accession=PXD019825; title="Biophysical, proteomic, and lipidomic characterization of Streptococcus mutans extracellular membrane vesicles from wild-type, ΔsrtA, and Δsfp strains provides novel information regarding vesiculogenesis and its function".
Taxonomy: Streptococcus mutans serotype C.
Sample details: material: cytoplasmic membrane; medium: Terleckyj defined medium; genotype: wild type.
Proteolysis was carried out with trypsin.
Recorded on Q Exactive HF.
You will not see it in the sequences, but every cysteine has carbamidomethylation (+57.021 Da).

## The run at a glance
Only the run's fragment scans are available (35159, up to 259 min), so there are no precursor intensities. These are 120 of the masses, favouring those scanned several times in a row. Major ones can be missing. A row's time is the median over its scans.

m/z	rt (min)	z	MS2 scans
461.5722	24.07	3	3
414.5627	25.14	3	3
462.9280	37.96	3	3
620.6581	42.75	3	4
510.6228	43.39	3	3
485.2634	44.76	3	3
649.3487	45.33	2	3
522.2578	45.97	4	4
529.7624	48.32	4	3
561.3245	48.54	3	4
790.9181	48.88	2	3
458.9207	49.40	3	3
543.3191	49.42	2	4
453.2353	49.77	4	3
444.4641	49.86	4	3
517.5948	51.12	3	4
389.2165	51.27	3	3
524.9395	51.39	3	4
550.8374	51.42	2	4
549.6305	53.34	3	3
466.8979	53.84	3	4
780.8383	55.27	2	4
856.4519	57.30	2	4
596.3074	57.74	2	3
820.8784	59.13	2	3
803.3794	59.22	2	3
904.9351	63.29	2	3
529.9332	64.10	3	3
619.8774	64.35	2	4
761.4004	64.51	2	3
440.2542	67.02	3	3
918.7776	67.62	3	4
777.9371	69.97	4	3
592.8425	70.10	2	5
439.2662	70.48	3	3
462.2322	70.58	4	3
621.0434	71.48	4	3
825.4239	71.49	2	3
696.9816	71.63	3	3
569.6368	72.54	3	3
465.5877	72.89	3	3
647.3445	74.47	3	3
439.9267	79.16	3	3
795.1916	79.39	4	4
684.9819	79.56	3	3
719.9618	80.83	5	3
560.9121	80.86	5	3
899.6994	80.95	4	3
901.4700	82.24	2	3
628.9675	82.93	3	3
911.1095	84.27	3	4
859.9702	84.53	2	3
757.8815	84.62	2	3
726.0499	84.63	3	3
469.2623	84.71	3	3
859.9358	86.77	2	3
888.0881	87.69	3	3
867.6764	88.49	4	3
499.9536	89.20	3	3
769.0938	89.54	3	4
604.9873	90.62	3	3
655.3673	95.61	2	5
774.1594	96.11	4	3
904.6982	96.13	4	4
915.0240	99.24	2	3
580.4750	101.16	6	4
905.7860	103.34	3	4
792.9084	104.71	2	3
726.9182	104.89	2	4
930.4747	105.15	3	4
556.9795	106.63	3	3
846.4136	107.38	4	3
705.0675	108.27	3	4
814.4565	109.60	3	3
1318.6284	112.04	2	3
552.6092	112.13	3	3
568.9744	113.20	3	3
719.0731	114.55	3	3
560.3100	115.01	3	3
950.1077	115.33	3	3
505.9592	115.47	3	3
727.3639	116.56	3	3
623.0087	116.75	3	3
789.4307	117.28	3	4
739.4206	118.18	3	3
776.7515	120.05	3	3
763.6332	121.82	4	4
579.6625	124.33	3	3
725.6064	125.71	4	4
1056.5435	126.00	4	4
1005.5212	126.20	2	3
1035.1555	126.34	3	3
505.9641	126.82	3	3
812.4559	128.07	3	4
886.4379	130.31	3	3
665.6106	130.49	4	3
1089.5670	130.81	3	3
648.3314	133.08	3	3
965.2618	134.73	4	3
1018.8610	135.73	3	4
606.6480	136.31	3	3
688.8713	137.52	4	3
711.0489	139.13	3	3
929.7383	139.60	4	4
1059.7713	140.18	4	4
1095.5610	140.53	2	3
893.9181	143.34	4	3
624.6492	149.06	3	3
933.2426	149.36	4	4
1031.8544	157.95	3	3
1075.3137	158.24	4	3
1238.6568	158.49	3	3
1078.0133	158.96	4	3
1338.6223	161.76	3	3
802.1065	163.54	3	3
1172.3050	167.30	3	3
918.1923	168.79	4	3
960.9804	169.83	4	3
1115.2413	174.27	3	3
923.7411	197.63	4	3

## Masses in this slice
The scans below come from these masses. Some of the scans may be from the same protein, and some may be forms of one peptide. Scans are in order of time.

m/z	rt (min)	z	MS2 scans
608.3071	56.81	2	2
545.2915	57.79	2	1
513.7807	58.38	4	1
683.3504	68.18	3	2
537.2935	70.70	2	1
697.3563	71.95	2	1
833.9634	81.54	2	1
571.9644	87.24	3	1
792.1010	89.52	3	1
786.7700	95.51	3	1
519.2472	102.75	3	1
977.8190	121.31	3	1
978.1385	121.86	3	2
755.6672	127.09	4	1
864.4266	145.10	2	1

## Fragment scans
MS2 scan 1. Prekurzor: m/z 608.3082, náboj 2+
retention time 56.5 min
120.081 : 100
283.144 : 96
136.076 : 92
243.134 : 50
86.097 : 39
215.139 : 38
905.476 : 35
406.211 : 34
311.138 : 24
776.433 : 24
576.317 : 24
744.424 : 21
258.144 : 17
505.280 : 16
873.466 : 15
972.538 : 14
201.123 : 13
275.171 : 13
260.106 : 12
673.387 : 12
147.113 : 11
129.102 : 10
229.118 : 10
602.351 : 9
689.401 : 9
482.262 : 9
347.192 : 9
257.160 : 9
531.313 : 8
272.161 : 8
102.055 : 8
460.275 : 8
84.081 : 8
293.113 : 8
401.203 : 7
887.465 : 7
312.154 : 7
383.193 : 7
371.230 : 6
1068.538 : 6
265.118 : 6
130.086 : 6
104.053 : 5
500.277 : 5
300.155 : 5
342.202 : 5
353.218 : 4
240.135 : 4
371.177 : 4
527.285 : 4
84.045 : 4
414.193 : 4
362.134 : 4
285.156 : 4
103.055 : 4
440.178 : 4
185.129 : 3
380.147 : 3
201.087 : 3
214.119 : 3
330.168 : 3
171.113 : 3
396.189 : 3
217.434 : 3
Sequence: FYESIAVMQK (99%)
Peak labels:
| m/z | ion |
|---|---|
| 120.081 | imm(F) |
| 283.144 | a2 |
| 136.076 | imm(Y) |
| 86.097 | imm(L/I) |
| 905.476 | y8 |
| 406.211 | y3 |
| 311.138 | b2 |
| 776.433 | y7 |
| 576.317 | y5 |
| 258.144 | y2-NH3 |
| 505.280 | y4 |
| 201.123 | int. SI |
| 275.171 | y2 |
| 260.106 | int. MQ |
| 147.113 | y1 |
| 129.102 | y1-H2O |
| 689.401 | y6 |
| 257.160 | y2-H2O |
| 272.161 | int. SIA |
| 102.055 | imm(E) |
| 84.081 | imm(K-NH3) |
| 293.113 | int. YE |
| 401.203 | int. ESIA |
| 887.465 | y8-H2O |
| 312.154 | int. ESI-H2O |
| 371.230 | int. SIAV |
| 1068.538 | y9 |
| 265.118 | int. YE-CO |
| 130.086 | y1-NH3 |
| 104.053 | imm(M) |
| 84.045 | imm(E-H2O) |
| 362.134 | int. YES-H2O |
| 440.178 | b3 |
| 185.129 | int. IA |
| 380.147 | int. YES |
| 330.168 | int. ESI |
| 171.113 | int. AV |

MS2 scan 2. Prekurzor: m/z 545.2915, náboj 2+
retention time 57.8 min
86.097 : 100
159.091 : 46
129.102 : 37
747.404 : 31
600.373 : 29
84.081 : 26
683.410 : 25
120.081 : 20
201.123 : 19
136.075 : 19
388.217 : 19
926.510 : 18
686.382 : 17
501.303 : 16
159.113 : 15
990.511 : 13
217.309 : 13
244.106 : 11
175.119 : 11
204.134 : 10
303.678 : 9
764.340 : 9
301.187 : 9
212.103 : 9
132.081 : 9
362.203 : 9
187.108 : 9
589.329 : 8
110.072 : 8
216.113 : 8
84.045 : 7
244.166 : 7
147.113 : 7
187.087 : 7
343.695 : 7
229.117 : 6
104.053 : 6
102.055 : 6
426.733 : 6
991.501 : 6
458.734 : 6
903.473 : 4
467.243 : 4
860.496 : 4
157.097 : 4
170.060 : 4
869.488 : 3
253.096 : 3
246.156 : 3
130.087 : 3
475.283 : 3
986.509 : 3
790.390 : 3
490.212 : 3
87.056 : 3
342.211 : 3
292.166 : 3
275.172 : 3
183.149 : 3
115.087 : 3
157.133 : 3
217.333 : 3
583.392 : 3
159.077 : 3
Sequence: VGWM[Oxidation]VLSGPK (99%)
Peak labels:
| m/z | ion |
|---|---|
| 86.097 | imm(L/I) |
| 159.091 | imm(W) |
| 129.102 | a2 |
| 747.404 | y7 |
| 600.373 | y6 |
| 84.081 | imm(K-NH3) |
| 683.410 | y7-CH4SO |
| 201.123 | int. LS |
| 388.217 | y4 |
| 926.510 | y9-CH4SO |
| 501.303 | y5 |
| 990.511 | y9 |
| 244.106 | int. GW |
| 301.187 | y3 |
| 216.113 | int. GW-CO |
| 244.166 | y2 |
| 147.113 | y1 |
| 104.053 | imm(M) |
| 458.734 | y8-NH3++ |
| 467.243 | y8++ |
| 157.097 | b2 |
| 869.488 | y8-CH4SO |
| 130.087 | y1-NH3 |
| 490.212 | b4 |
Probably co-isolated: DIYKDEIAPNLSAGK, charge 3, m/z 545.29; its peaks: y2 204.134, b2 229.117, y3 275.172, y4 362.203, y6 589.329, y7 686.382

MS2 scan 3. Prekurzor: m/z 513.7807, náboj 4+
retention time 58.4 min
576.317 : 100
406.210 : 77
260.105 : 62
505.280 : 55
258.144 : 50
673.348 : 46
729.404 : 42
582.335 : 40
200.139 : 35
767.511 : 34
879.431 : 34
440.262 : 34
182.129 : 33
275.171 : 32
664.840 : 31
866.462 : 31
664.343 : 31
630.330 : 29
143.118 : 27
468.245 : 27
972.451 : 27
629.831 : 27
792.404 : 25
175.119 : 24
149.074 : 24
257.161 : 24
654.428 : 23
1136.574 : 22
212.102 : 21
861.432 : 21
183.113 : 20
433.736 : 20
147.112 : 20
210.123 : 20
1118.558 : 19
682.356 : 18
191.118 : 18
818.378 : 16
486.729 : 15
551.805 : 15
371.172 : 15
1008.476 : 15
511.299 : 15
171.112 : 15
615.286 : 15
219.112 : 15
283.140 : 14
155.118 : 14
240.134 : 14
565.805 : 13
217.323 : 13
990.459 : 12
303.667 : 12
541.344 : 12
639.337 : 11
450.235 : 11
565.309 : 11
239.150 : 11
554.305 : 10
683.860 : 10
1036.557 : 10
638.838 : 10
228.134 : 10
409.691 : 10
Against scan 1, the neutral mass is about 836.49 Da heavier. Recurring here: scan 1's y1, y2, y3, y4 and y5.
Sequence: QVKEPVRFYESIAVMQK (99%)
Peak labels:
| m/z | ion |
|---|---|
| 576.317 | y5 |
| 406.210 | y3 |
| 505.280 | y4 |
| 258.144 | y2-NH3 |
| 673.348 | b11-H2O++ |
| 200.139 | a2 |
| 275.171 | y2 |
| 630.330 | b10-NH3++ |
| 468.245 | b4-NH3 |
| 629.831 | b10-H2O++ |
| 792.404 | int. PVRFYE |
| 257.161 | y2-H2O |
| 147.112 | y1 |
| 210.123 | b2-H2O |
| 682.356 | b11++ |
| 565.805 | b9-NH3++ |
| 639.337 | b10++ 13C |
| 638.838 | b10++ |
| 228.134 | b2 |

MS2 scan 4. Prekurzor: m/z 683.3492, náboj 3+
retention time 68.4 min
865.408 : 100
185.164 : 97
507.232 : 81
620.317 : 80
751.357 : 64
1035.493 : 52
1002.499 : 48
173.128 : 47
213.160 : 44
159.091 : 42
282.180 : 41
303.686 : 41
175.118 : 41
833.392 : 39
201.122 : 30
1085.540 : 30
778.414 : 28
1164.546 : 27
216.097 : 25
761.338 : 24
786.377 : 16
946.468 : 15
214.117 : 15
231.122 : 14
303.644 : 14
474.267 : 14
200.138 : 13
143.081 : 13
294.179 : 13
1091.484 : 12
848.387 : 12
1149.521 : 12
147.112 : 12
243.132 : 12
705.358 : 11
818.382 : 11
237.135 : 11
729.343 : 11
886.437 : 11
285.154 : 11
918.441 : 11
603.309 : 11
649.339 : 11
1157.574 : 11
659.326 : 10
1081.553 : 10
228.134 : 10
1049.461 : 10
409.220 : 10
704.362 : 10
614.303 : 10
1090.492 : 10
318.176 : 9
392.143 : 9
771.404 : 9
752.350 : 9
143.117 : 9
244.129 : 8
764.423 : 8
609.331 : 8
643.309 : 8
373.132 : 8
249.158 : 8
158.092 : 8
Sequence: KHVKDYIEGLNMLSNMR (99%)
Peak labels:
| m/z | ion |
|---|---|
| 865.408 | y7 |
| 507.232 | y4 |
| 620.317 | y5 |
| 751.357 | y6 |
| 1035.493 | y9 |
| 175.118 | y1 |
| 833.392 | y14-H2O++ |
| 1164.546 | y10 |
| 285.154 | int. GLN |
| 649.339 | b11++ |
| 771.404 | b6 |
| 158.092 | y1-NH3 |

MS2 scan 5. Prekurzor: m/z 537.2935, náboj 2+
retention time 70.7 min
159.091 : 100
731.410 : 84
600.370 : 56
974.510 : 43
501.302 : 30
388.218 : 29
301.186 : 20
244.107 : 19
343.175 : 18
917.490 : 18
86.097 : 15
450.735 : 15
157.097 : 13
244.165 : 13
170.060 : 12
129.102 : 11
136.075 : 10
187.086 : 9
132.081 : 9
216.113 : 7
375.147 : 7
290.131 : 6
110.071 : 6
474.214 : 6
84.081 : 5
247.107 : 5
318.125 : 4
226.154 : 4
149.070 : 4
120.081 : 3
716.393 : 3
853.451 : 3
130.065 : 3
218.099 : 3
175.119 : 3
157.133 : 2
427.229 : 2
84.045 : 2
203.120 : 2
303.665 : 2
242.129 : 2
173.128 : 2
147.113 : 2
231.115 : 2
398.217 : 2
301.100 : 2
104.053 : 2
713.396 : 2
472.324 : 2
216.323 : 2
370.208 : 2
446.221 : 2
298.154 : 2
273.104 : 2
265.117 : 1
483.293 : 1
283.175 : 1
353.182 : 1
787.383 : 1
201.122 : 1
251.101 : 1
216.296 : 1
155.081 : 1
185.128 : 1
Against scan 2, the neutral mass is about 16.00 Da lighter. The peaks in common include scan 2's b2, y1, y2, y3, y4, y5 and y6. Shifted by that mass: that scan's b4 to 474.214, y7 to 731.410, y9 to 974.510.
Sequence: VGWMVLSGPK (99%)
Peak labels:
| m/z | ion |
|---|---|
| 159.091 | imm(W) |
| 731.410 | y7 |
| 600.370 | y6 |
| 974.510 | y9 |
| 501.302 | y5 |
| 388.218 | y4 |
| 301.186 | y3 |
| 244.107 | int. GW |
| 343.175 | b3 |
| 917.490 | y8 |
| 86.097 | imm(L/I) |
| 450.735 | y8-NH3++ |
| 157.097 | b2 |
| 244.165 | y2 |
| 129.102 | a2 |
| 216.113 | int. GW-CO |
| 375.147 | int. GWM |
| 290.131 | int. WM-CO |
| 474.214 | b4 |
| 84.081 | imm(K-NH3) |
| 318.125 | int. WM |
| 226.154 | y2-H2O |
| 203.120 | int. MV-CO |
| 173.128 | int. LS-CO |
| 147.113 | y1 |
| 231.115 | int. MV |
| 104.053 | imm(M) |
| 713.396 | y7-H2O |
| 370.208 | y4-H2O |
| 446.221 | a4 |
| 483.293 | y5-H2O |
| 283.175 | y3-H2O |
| 201.122 | int. LS |
| 155.081 | int. GP |

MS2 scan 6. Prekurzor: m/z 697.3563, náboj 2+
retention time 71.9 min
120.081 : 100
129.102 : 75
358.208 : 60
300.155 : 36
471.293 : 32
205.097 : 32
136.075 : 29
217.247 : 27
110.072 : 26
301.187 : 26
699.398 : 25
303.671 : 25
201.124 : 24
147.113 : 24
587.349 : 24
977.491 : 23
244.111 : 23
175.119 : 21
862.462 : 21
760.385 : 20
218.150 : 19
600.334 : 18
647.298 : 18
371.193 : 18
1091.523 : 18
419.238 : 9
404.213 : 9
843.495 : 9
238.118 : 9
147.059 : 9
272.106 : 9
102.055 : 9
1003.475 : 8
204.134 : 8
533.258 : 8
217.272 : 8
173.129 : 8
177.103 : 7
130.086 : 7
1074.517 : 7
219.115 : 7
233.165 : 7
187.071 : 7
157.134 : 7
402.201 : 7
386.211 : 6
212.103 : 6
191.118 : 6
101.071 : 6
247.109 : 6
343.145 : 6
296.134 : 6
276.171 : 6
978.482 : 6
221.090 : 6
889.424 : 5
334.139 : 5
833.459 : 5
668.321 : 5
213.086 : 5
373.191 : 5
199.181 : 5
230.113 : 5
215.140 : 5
Sequence: FGVNNYVEIGPGK (99%)
Peak labels:
| m/z | ion |
|---|---|
| 120.081 | imm(F) |
| 129.102 | y1-H2O |
| 358.208 | y4 |
| 300.155 | int. EIG |
| 471.293 | y5 |
| 205.097 | b2 |
| 136.075 | imm(Y) |
| 301.187 | y3 |
| 699.398 | y7 |
| 147.113 | y1 |
| 862.462 | y8 |
| 600.334 | y6 |
| 102.055 | imm(E) |
| 204.134 | y2 |
| 177.103 | a2 |
| 130.086 | y1-NH3 |
| 212.103 | int. GPG |
| 276.171 | a3 |

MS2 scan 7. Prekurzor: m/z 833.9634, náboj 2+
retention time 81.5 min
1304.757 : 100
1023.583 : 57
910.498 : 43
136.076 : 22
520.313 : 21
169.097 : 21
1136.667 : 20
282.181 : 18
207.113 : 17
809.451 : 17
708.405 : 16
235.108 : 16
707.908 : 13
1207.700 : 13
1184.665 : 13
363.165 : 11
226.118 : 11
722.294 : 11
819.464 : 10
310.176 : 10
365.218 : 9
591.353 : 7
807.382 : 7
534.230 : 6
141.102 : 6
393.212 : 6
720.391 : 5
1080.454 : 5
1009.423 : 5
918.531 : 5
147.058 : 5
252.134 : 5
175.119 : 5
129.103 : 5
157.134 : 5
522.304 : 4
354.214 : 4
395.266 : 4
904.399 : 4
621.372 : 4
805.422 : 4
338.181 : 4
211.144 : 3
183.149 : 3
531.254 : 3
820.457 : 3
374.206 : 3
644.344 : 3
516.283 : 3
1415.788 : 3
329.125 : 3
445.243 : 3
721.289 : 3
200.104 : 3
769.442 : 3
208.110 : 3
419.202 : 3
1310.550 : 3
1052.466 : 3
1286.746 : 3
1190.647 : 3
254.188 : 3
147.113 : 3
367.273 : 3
Sequence: YAQPAILTTSVAIYR (99%)
Peak labels:
| m/z | ion |
|---|---|
| 1304.757 | y12 |
| 1023.583 | y9 |
| 910.498 | y8 |
| 136.076 | imm(Y) |
| 169.097 | int. PA |
| 1136.667 | y10 |
| 282.181 | int. PAI |
| 207.113 | a2 |
| 809.451 | y7 |
| 708.405 | y6 |
| 235.108 | b2 |
| 707.908 | y13-H2O++ |
| 1207.700 | y11 |
| 363.165 | b3 |
| 226.118 | int. QP |
| 141.102 | int. PA-CO |
| 175.119 | y1 |
| 522.304 | y4 |
| 395.266 | int. PAIL |
| 621.372 | y5 |
| 338.181 | y2 |
| 531.254 | b5 |
| 644.344 | b6 |
| 1415.788 | y13-NH3 |
| 200.104 | int. AQ |
| 1286.746 | y12-H2O |

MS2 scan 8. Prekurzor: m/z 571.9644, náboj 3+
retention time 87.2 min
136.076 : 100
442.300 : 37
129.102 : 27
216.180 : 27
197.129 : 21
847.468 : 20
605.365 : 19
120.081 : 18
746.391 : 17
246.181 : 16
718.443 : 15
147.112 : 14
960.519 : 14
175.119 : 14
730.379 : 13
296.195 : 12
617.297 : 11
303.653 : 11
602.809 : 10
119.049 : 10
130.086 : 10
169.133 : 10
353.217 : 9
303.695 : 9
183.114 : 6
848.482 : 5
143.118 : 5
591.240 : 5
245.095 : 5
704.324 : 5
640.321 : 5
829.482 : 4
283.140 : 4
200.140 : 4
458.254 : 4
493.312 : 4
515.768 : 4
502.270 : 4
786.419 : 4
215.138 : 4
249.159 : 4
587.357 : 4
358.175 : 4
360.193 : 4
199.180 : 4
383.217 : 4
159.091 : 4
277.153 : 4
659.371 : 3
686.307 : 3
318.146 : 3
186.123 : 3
Sequence: LGM[Oxidation]ASDLYEIYPVVK (99%)
Peak labels:
| m/z | ion |
|---|---|
| 136.076 | imm(Y) |
| 442.300 | y4 |
| 129.102 | y1-H2O |
| 197.129 | int. PV |
| 605.365 | y5 |
| 246.181 | y2 |
| 718.443 | y6 |
| 147.112 | y1 |
| 296.195 | int. PVV |
| 130.086 | y1-NH3 |
| 169.133 | int. PV-CO |
| 143.118 | a2 |
| 591.240 | b6 |
| 704.324 | b7 |
| 829.482 | y7-H2O |
| 249.159 | int. LY-CO |
| 277.153 | int. LY |
| 686.307 | b7-H2O |
| 318.146 | b3 |

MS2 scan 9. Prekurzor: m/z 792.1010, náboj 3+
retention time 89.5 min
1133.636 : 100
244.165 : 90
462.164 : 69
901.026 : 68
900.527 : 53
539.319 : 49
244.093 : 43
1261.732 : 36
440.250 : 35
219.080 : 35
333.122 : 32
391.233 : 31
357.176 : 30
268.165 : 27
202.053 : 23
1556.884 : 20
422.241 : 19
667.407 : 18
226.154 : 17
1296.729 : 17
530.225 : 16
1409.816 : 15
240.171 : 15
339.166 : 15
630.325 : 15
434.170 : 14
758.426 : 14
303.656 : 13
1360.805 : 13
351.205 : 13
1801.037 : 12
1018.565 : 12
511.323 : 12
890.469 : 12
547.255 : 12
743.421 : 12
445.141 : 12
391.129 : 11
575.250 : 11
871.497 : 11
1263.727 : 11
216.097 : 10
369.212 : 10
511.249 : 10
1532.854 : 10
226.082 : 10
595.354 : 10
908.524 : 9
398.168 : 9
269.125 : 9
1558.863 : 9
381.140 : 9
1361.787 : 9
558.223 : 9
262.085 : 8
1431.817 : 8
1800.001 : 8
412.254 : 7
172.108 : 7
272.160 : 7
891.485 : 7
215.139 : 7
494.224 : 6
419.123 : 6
Sequence: AM[Oxidation]NEIPGITAVKPQAGLYIFPK (99%)
Peak labels:
| m/z | ion |
|---|---|
| 1133.636 | y10 |
| 244.165 | y2 |
| 462.164 | b4 |
| 901.026 | y17++ 13C |
| 900.527 | y17++ |
| 539.319 | int. PGITAV |
| 244.093 | int. NE |
| 1261.732 | y11 |
| 440.250 | int. PGITA |
| 219.080 | b2 |
| 333.122 | b3 |
| 391.233 | y3 |
| 357.176 | int. NEI |
| 268.165 | int. IPG |
| 226.154 | y2-H2O |
| 339.166 | int. NEI-H2O |
| 630.325 | int. PQAGLY |
| 434.170 | a4 |
| 758.426 | y14-NH3++ |
| 1360.805 | y12 |
| 547.255 | a5 |
| 445.141 | b4-NH3 |
| 391.129 | int. M[Oxidation]NE |
| 575.250 | b5 |
| 216.097 | int. NE-CO |
| 369.212 | int. PGIT |
| 511.249 | b5-CH4SO |
| 226.082 | int. NE-H2O |
| 908.524 | y8 |
| 398.168 | b4-CH4SO |
| 269.125 | b3-CH4SO |
| 558.223 | b5-NH3 |
| 262.085 | int. M[Oxidation]N |
| 1431.817 | y13 |
| 272.160 | int. GIT |
| 891.485 | y8-NH3 |
| 215.139 | int. IT |

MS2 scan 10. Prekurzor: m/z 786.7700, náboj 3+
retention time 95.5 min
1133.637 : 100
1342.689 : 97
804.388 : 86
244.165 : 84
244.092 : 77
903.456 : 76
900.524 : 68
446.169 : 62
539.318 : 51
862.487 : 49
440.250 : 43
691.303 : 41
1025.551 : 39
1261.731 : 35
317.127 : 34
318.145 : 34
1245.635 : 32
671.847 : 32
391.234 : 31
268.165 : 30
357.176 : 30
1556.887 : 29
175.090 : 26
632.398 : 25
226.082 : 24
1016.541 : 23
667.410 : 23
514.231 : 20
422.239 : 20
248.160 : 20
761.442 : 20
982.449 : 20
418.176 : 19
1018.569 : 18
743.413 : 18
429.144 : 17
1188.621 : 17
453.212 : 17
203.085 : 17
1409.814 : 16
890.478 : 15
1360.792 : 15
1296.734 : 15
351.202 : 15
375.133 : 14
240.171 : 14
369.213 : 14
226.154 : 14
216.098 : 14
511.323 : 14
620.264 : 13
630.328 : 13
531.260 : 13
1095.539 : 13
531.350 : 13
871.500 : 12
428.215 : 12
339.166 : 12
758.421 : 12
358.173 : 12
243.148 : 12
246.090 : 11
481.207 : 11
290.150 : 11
Compared with scan 9, the neutral mass is about 15.99 Da lighter. The peaks in common include scan 9's y2, y3, y10, y11, y12 and y17++. Shifted by that mass: that scan's b2 to 203.085, b3 to 317.127, b4 to 446.169.
Sequence: AMNEIPGITAVKPQAGLYIFPK (90%)
Peak labels:
| m/z | ion |
|---|---|
| 1133.637 | y10 |
| 244.165 | y2 |
| 900.524 | y17++ |
| 446.169 | b4 |
| 539.318 | int. PGITAV |
| 440.250 | int. PGITA |
| 1261.731 | y11 |
| 317.127 | b3 |
| 391.234 | y3 |
| 268.165 | int. IPG |
| 357.176 | int. NEI |
| 175.090 | a2 |
| 418.176 | a4 |
| 429.144 | b4-NH3 |
| 203.085 | b2 |
| 1360.792 | y12 |
| 375.133 | int. MNE |
| 369.213 | int. PGIT |
| 226.154 | y2-H2O |
| 630.328 | int. PQAGLY |
| 339.166 | int. NEI-H2O |
Probably co-isolated: NKDFDAIVIPGYYTETGLITK, charge 3, m/z 786.74; its peaks: y2 248.160, b3 358.173, y5 531.350, b5 620.264, y6 632.398, b6 691.303, y7 761.442, b7 804.388, y8 862.487, b8 903.456, b9 1016.541, y9 1025.551, y10 1188.621, y11 1245.635, y12 1342.689

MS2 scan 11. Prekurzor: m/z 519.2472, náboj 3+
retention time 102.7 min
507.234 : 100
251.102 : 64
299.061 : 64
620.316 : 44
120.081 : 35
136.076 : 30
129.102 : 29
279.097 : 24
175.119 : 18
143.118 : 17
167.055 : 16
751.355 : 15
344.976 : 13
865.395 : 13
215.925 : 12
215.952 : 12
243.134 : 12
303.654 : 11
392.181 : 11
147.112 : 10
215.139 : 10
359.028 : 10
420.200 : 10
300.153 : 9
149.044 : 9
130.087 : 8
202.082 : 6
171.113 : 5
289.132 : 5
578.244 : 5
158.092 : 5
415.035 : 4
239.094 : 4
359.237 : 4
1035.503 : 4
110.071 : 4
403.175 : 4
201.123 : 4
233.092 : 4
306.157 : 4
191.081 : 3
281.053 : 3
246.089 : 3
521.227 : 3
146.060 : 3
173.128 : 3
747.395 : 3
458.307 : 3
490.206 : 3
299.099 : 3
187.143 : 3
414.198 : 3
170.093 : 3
Against scan 4, this peptide measures about 492.31 Da lighter. The peaks in common include that scan's y1, y4, y5, y6, y7 and y9. Moved by the same mass: that scan's b6 to 279.097 (b2 here).
Sequence: DYIEGLNMLSNMR (99%)
Peak labels:
| m/z | ion |
|---|---|
| 507.234 | y4 |
| 251.102 | a2 |
| 620.316 | y5 |
| 136.076 | imm(Y) |
| 279.097 | b2 |
| 175.119 | y1 |
| 143.118 | int. GL-CO |
| 751.355 | y6 |
| 865.395 | y7 |
| 243.134 | int. IE |
| 392.181 | b3 |
| 215.139 | int. IE-CO |
| 420.200 | y3 |
| 300.153 | int. IEG |
| 202.082 | int. SN |
| 171.113 | int. GL |
| 289.132 | y2-NH3 |
| 578.244 | b5 |
| 158.092 | y1-NH3 |
| 1035.503 | y9 |
| 403.175 | y3-NH3 |
| 201.123 | int. LS |
| 306.157 | y2 |
| 246.089 | int. NM |
| 521.227 | b4 |
| 173.128 | int. LS-CO |
| 490.206 | y4-NH3 |
| 414.198 | int. EGLN |

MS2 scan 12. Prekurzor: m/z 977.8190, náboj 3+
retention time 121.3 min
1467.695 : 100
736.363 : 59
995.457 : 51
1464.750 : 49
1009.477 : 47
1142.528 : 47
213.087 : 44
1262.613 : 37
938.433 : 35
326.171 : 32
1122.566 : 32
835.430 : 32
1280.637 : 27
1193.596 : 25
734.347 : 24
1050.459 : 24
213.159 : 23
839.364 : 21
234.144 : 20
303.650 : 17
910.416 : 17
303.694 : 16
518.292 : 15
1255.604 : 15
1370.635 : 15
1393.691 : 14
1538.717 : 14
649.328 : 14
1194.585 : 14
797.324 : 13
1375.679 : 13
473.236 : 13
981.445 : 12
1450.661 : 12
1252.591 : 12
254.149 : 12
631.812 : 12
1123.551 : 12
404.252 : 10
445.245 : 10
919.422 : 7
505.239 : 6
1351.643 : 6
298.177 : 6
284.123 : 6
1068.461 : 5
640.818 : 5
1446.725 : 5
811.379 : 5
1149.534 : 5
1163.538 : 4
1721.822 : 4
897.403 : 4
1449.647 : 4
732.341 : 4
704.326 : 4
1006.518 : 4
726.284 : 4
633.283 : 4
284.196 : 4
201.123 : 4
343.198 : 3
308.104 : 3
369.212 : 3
Sequence: LVMDGGEHVAIASLAPDLFCVSMNGLSK (99%)
Peak labels:
| m/z | ion |
|---|---|
| 1467.695 | y13 |
| 736.363 | y7 |
| 995.457 | y9 |
| 1464.750 | b15 |
| 1009.477 | b10 |
| 1142.528 | y10 |
| 213.087 | int. PD |
| 1262.613 | b13-H2O |
| 938.433 | b9 |
| 326.171 | int. PDL |
| 1122.566 | b11 |
| 835.430 | y8 |
| 1280.637 | b13 |
| 1193.596 | b12 |
| 734.347 | y13++ |
| 213.159 | b2 |
| 839.364 | b8 |
| 234.144 | y2 |
| 518.292 | y5 |
| 1255.604 | y11 |
| 1370.635 | y12 |
| 1393.691 | b14 |
| 1538.717 | y14 |
| 649.328 | y6 |
| 1375.679 | b14-H2O |
| 473.236 | int. PDLF |
| 1450.661 | y13-NH3 |
| 631.812 | b13-H2O++ |
| 404.252 | y4 |
| 505.239 | b10++ |
| 1351.643 | y26-NH3++ |
| 284.123 | int. APD |
| 640.818 | b13++ |
| 1446.725 | b15-H2O |
| 811.379 | a8 |
| 1721.822 | y16-NH3 |
| 732.341 | int. PDLFCV |
| 284.196 | int. VAI |
| 201.123 | int. SL |
| 343.198 | int. AIAS |
| 308.104 | int. FC |
| 369.212 | int. SLAP |

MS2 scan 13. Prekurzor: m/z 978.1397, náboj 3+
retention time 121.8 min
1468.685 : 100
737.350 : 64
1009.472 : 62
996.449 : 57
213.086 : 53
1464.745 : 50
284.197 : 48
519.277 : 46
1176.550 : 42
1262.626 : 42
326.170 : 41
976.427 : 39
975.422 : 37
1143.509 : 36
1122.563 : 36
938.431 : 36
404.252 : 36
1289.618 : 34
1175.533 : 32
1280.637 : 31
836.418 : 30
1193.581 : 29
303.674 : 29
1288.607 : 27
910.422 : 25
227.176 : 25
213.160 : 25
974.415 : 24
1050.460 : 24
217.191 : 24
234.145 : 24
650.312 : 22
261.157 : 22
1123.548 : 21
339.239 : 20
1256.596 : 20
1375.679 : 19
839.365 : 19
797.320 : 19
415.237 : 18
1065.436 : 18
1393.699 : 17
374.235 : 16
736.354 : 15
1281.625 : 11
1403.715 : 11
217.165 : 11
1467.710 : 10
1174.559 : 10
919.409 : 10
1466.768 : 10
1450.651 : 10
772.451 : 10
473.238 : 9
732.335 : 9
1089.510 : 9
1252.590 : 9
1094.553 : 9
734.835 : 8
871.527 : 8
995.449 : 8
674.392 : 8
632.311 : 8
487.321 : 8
Relative to scan 12, the neutral mass is about 0.96 Da heavier. Shared peaks include that scan's b10, b11, b12, b13, b14, b15, y2 and y4. Moved by the same mass, divided by the ion's charge: scan 12's y10 to 1143.509, y13 to 1468.685, y13++ to 734.835.
Sequence: LVMDGGEHVAIASLAPDLFCVSMN[Deamidated]GLSK (99%)
Peak labels:
| m/z | ion |
|---|---|
| 1468.685 | y13 |
| 737.350 | y7 |
| 1009.472 | b10 |
| 996.449 | y9 |
| 213.086 | int. PD |
| 1464.745 | b15 |
| 284.197 | int. VAI |
| 519.277 | y5 |
| 1262.626 | b13-H2O |
| 326.170 | int. PDL |
| 1143.509 | y10 |
| 1122.563 | b11 |
| 938.431 | b9 |
| 404.252 | y4 |
| 1280.637 | b13 |
| 836.418 | y8 |
| 1193.581 | b12 |
| 213.160 | b2 |
| 234.145 | y2 |
| 650.312 | y6 |
| 261.157 | int. LF |
| 1256.596 | y11 |
| 1375.679 | b14-H2O |
| 839.365 | b8 |
| 1393.699 | b14 |
| 1450.651 | y13-H2O |
| 473.238 | int. PDLF |
| 732.335 | int. PDLFCV |
| 734.835 | y13++ |
| 632.311 | y6-H2O |

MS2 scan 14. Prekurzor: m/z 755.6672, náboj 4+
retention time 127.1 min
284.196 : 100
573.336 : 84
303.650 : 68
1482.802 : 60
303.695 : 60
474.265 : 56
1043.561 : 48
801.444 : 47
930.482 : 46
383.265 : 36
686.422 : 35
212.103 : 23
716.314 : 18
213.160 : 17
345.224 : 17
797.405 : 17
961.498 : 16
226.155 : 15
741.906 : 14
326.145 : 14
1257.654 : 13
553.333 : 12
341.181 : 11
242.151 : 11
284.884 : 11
Sequence: ALVVINPNNPTGALYPKDVLEDIVEVAR (90%)
Peak labels:
| m/z | ion |
|---|---|
| 284.196 | b3 |
| 573.336 | y5 |
| 1482.802 | y13 |
| 474.265 | y4 |
| 1043.561 | y9 |
| 801.444 | y7 |
| 930.482 | y8 |
| 383.265 | b4 |
| 686.422 | y6 |
| 212.103 | int. NP |
| 213.160 | int. LV |
| 345.224 | y3 |
| 226.155 | int. PK |
| 741.906 | y13++ |
| 326.145 | int. NPN |
| 1257.654 | y11 |
| 553.333 | int. PKDVL |
| 341.181 | int. PKD |
| 242.151 | int. GAL |

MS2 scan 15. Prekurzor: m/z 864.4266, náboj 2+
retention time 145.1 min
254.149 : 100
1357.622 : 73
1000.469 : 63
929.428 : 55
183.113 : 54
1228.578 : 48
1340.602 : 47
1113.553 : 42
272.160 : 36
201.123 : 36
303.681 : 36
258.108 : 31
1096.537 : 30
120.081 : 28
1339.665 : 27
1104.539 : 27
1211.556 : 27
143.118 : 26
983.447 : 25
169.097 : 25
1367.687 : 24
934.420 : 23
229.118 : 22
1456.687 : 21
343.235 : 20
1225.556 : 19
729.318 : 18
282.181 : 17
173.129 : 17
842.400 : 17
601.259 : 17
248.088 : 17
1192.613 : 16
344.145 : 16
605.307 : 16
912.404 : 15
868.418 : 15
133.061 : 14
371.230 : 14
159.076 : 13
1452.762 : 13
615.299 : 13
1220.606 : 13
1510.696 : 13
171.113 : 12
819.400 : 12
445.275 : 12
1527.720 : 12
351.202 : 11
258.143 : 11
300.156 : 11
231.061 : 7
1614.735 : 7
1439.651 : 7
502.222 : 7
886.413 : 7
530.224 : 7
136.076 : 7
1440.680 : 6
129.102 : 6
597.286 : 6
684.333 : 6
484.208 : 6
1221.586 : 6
Sequence: unassigned

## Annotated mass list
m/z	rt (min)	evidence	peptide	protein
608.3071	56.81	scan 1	FYESIAVMQK	fabD
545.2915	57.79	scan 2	VGWM[Oxidation]VLSGPK	yfbQ
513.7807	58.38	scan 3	QVKEPVRFYESIAVMQK	fabD
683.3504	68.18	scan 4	KHVKDYIEGLNMLSNMR	yfbQ
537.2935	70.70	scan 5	VGWMVLSGPK	yfbQ
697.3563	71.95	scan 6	FGVNNYVEIGPGK	fabD
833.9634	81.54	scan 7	YAQPAILTTSVAIYR	fabD
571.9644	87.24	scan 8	LGM[Oxidation]ASDLYEIYPVVK	fabD
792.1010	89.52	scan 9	AM[Oxidation]NEIPGITAVKPQAGLYIFPK	yfbQ
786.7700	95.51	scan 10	AMNEIPGITAVKPQAGLYIFPK	yfbQ
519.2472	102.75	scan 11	DYIEGLNMLSNMR	yfbQ
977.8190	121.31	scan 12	LVMDGGEHVAIASLAPDLFCVSMNGLSK	yfbQ
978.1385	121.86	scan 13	LVMDGGEHVAIASLAPDLFCVSMN[Deamidated]GLSK	yfbQ
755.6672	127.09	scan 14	ALVVINPNNPTGALYPKDVLEDIVEVAR	yfbQ
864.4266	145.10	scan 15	unassigned	-

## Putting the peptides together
- Scans 1, 3, 6, 7 and 8: 5 peptides of Malonyl CoA-acyl carrier protein transacylase (fabD, Q8CWW8). These scans cover residues 16-30, 60-74 and 247-276 of its 306 residues.
- Scans 2, 4, 5, 9, 10, 11, 12, 13 and 14: 6 peptides of alanine transaminase (yfbQ, Q8DSG1). These scans cover residues 172-199, 214-241, 250-276 and 317-338 of its 405 residues.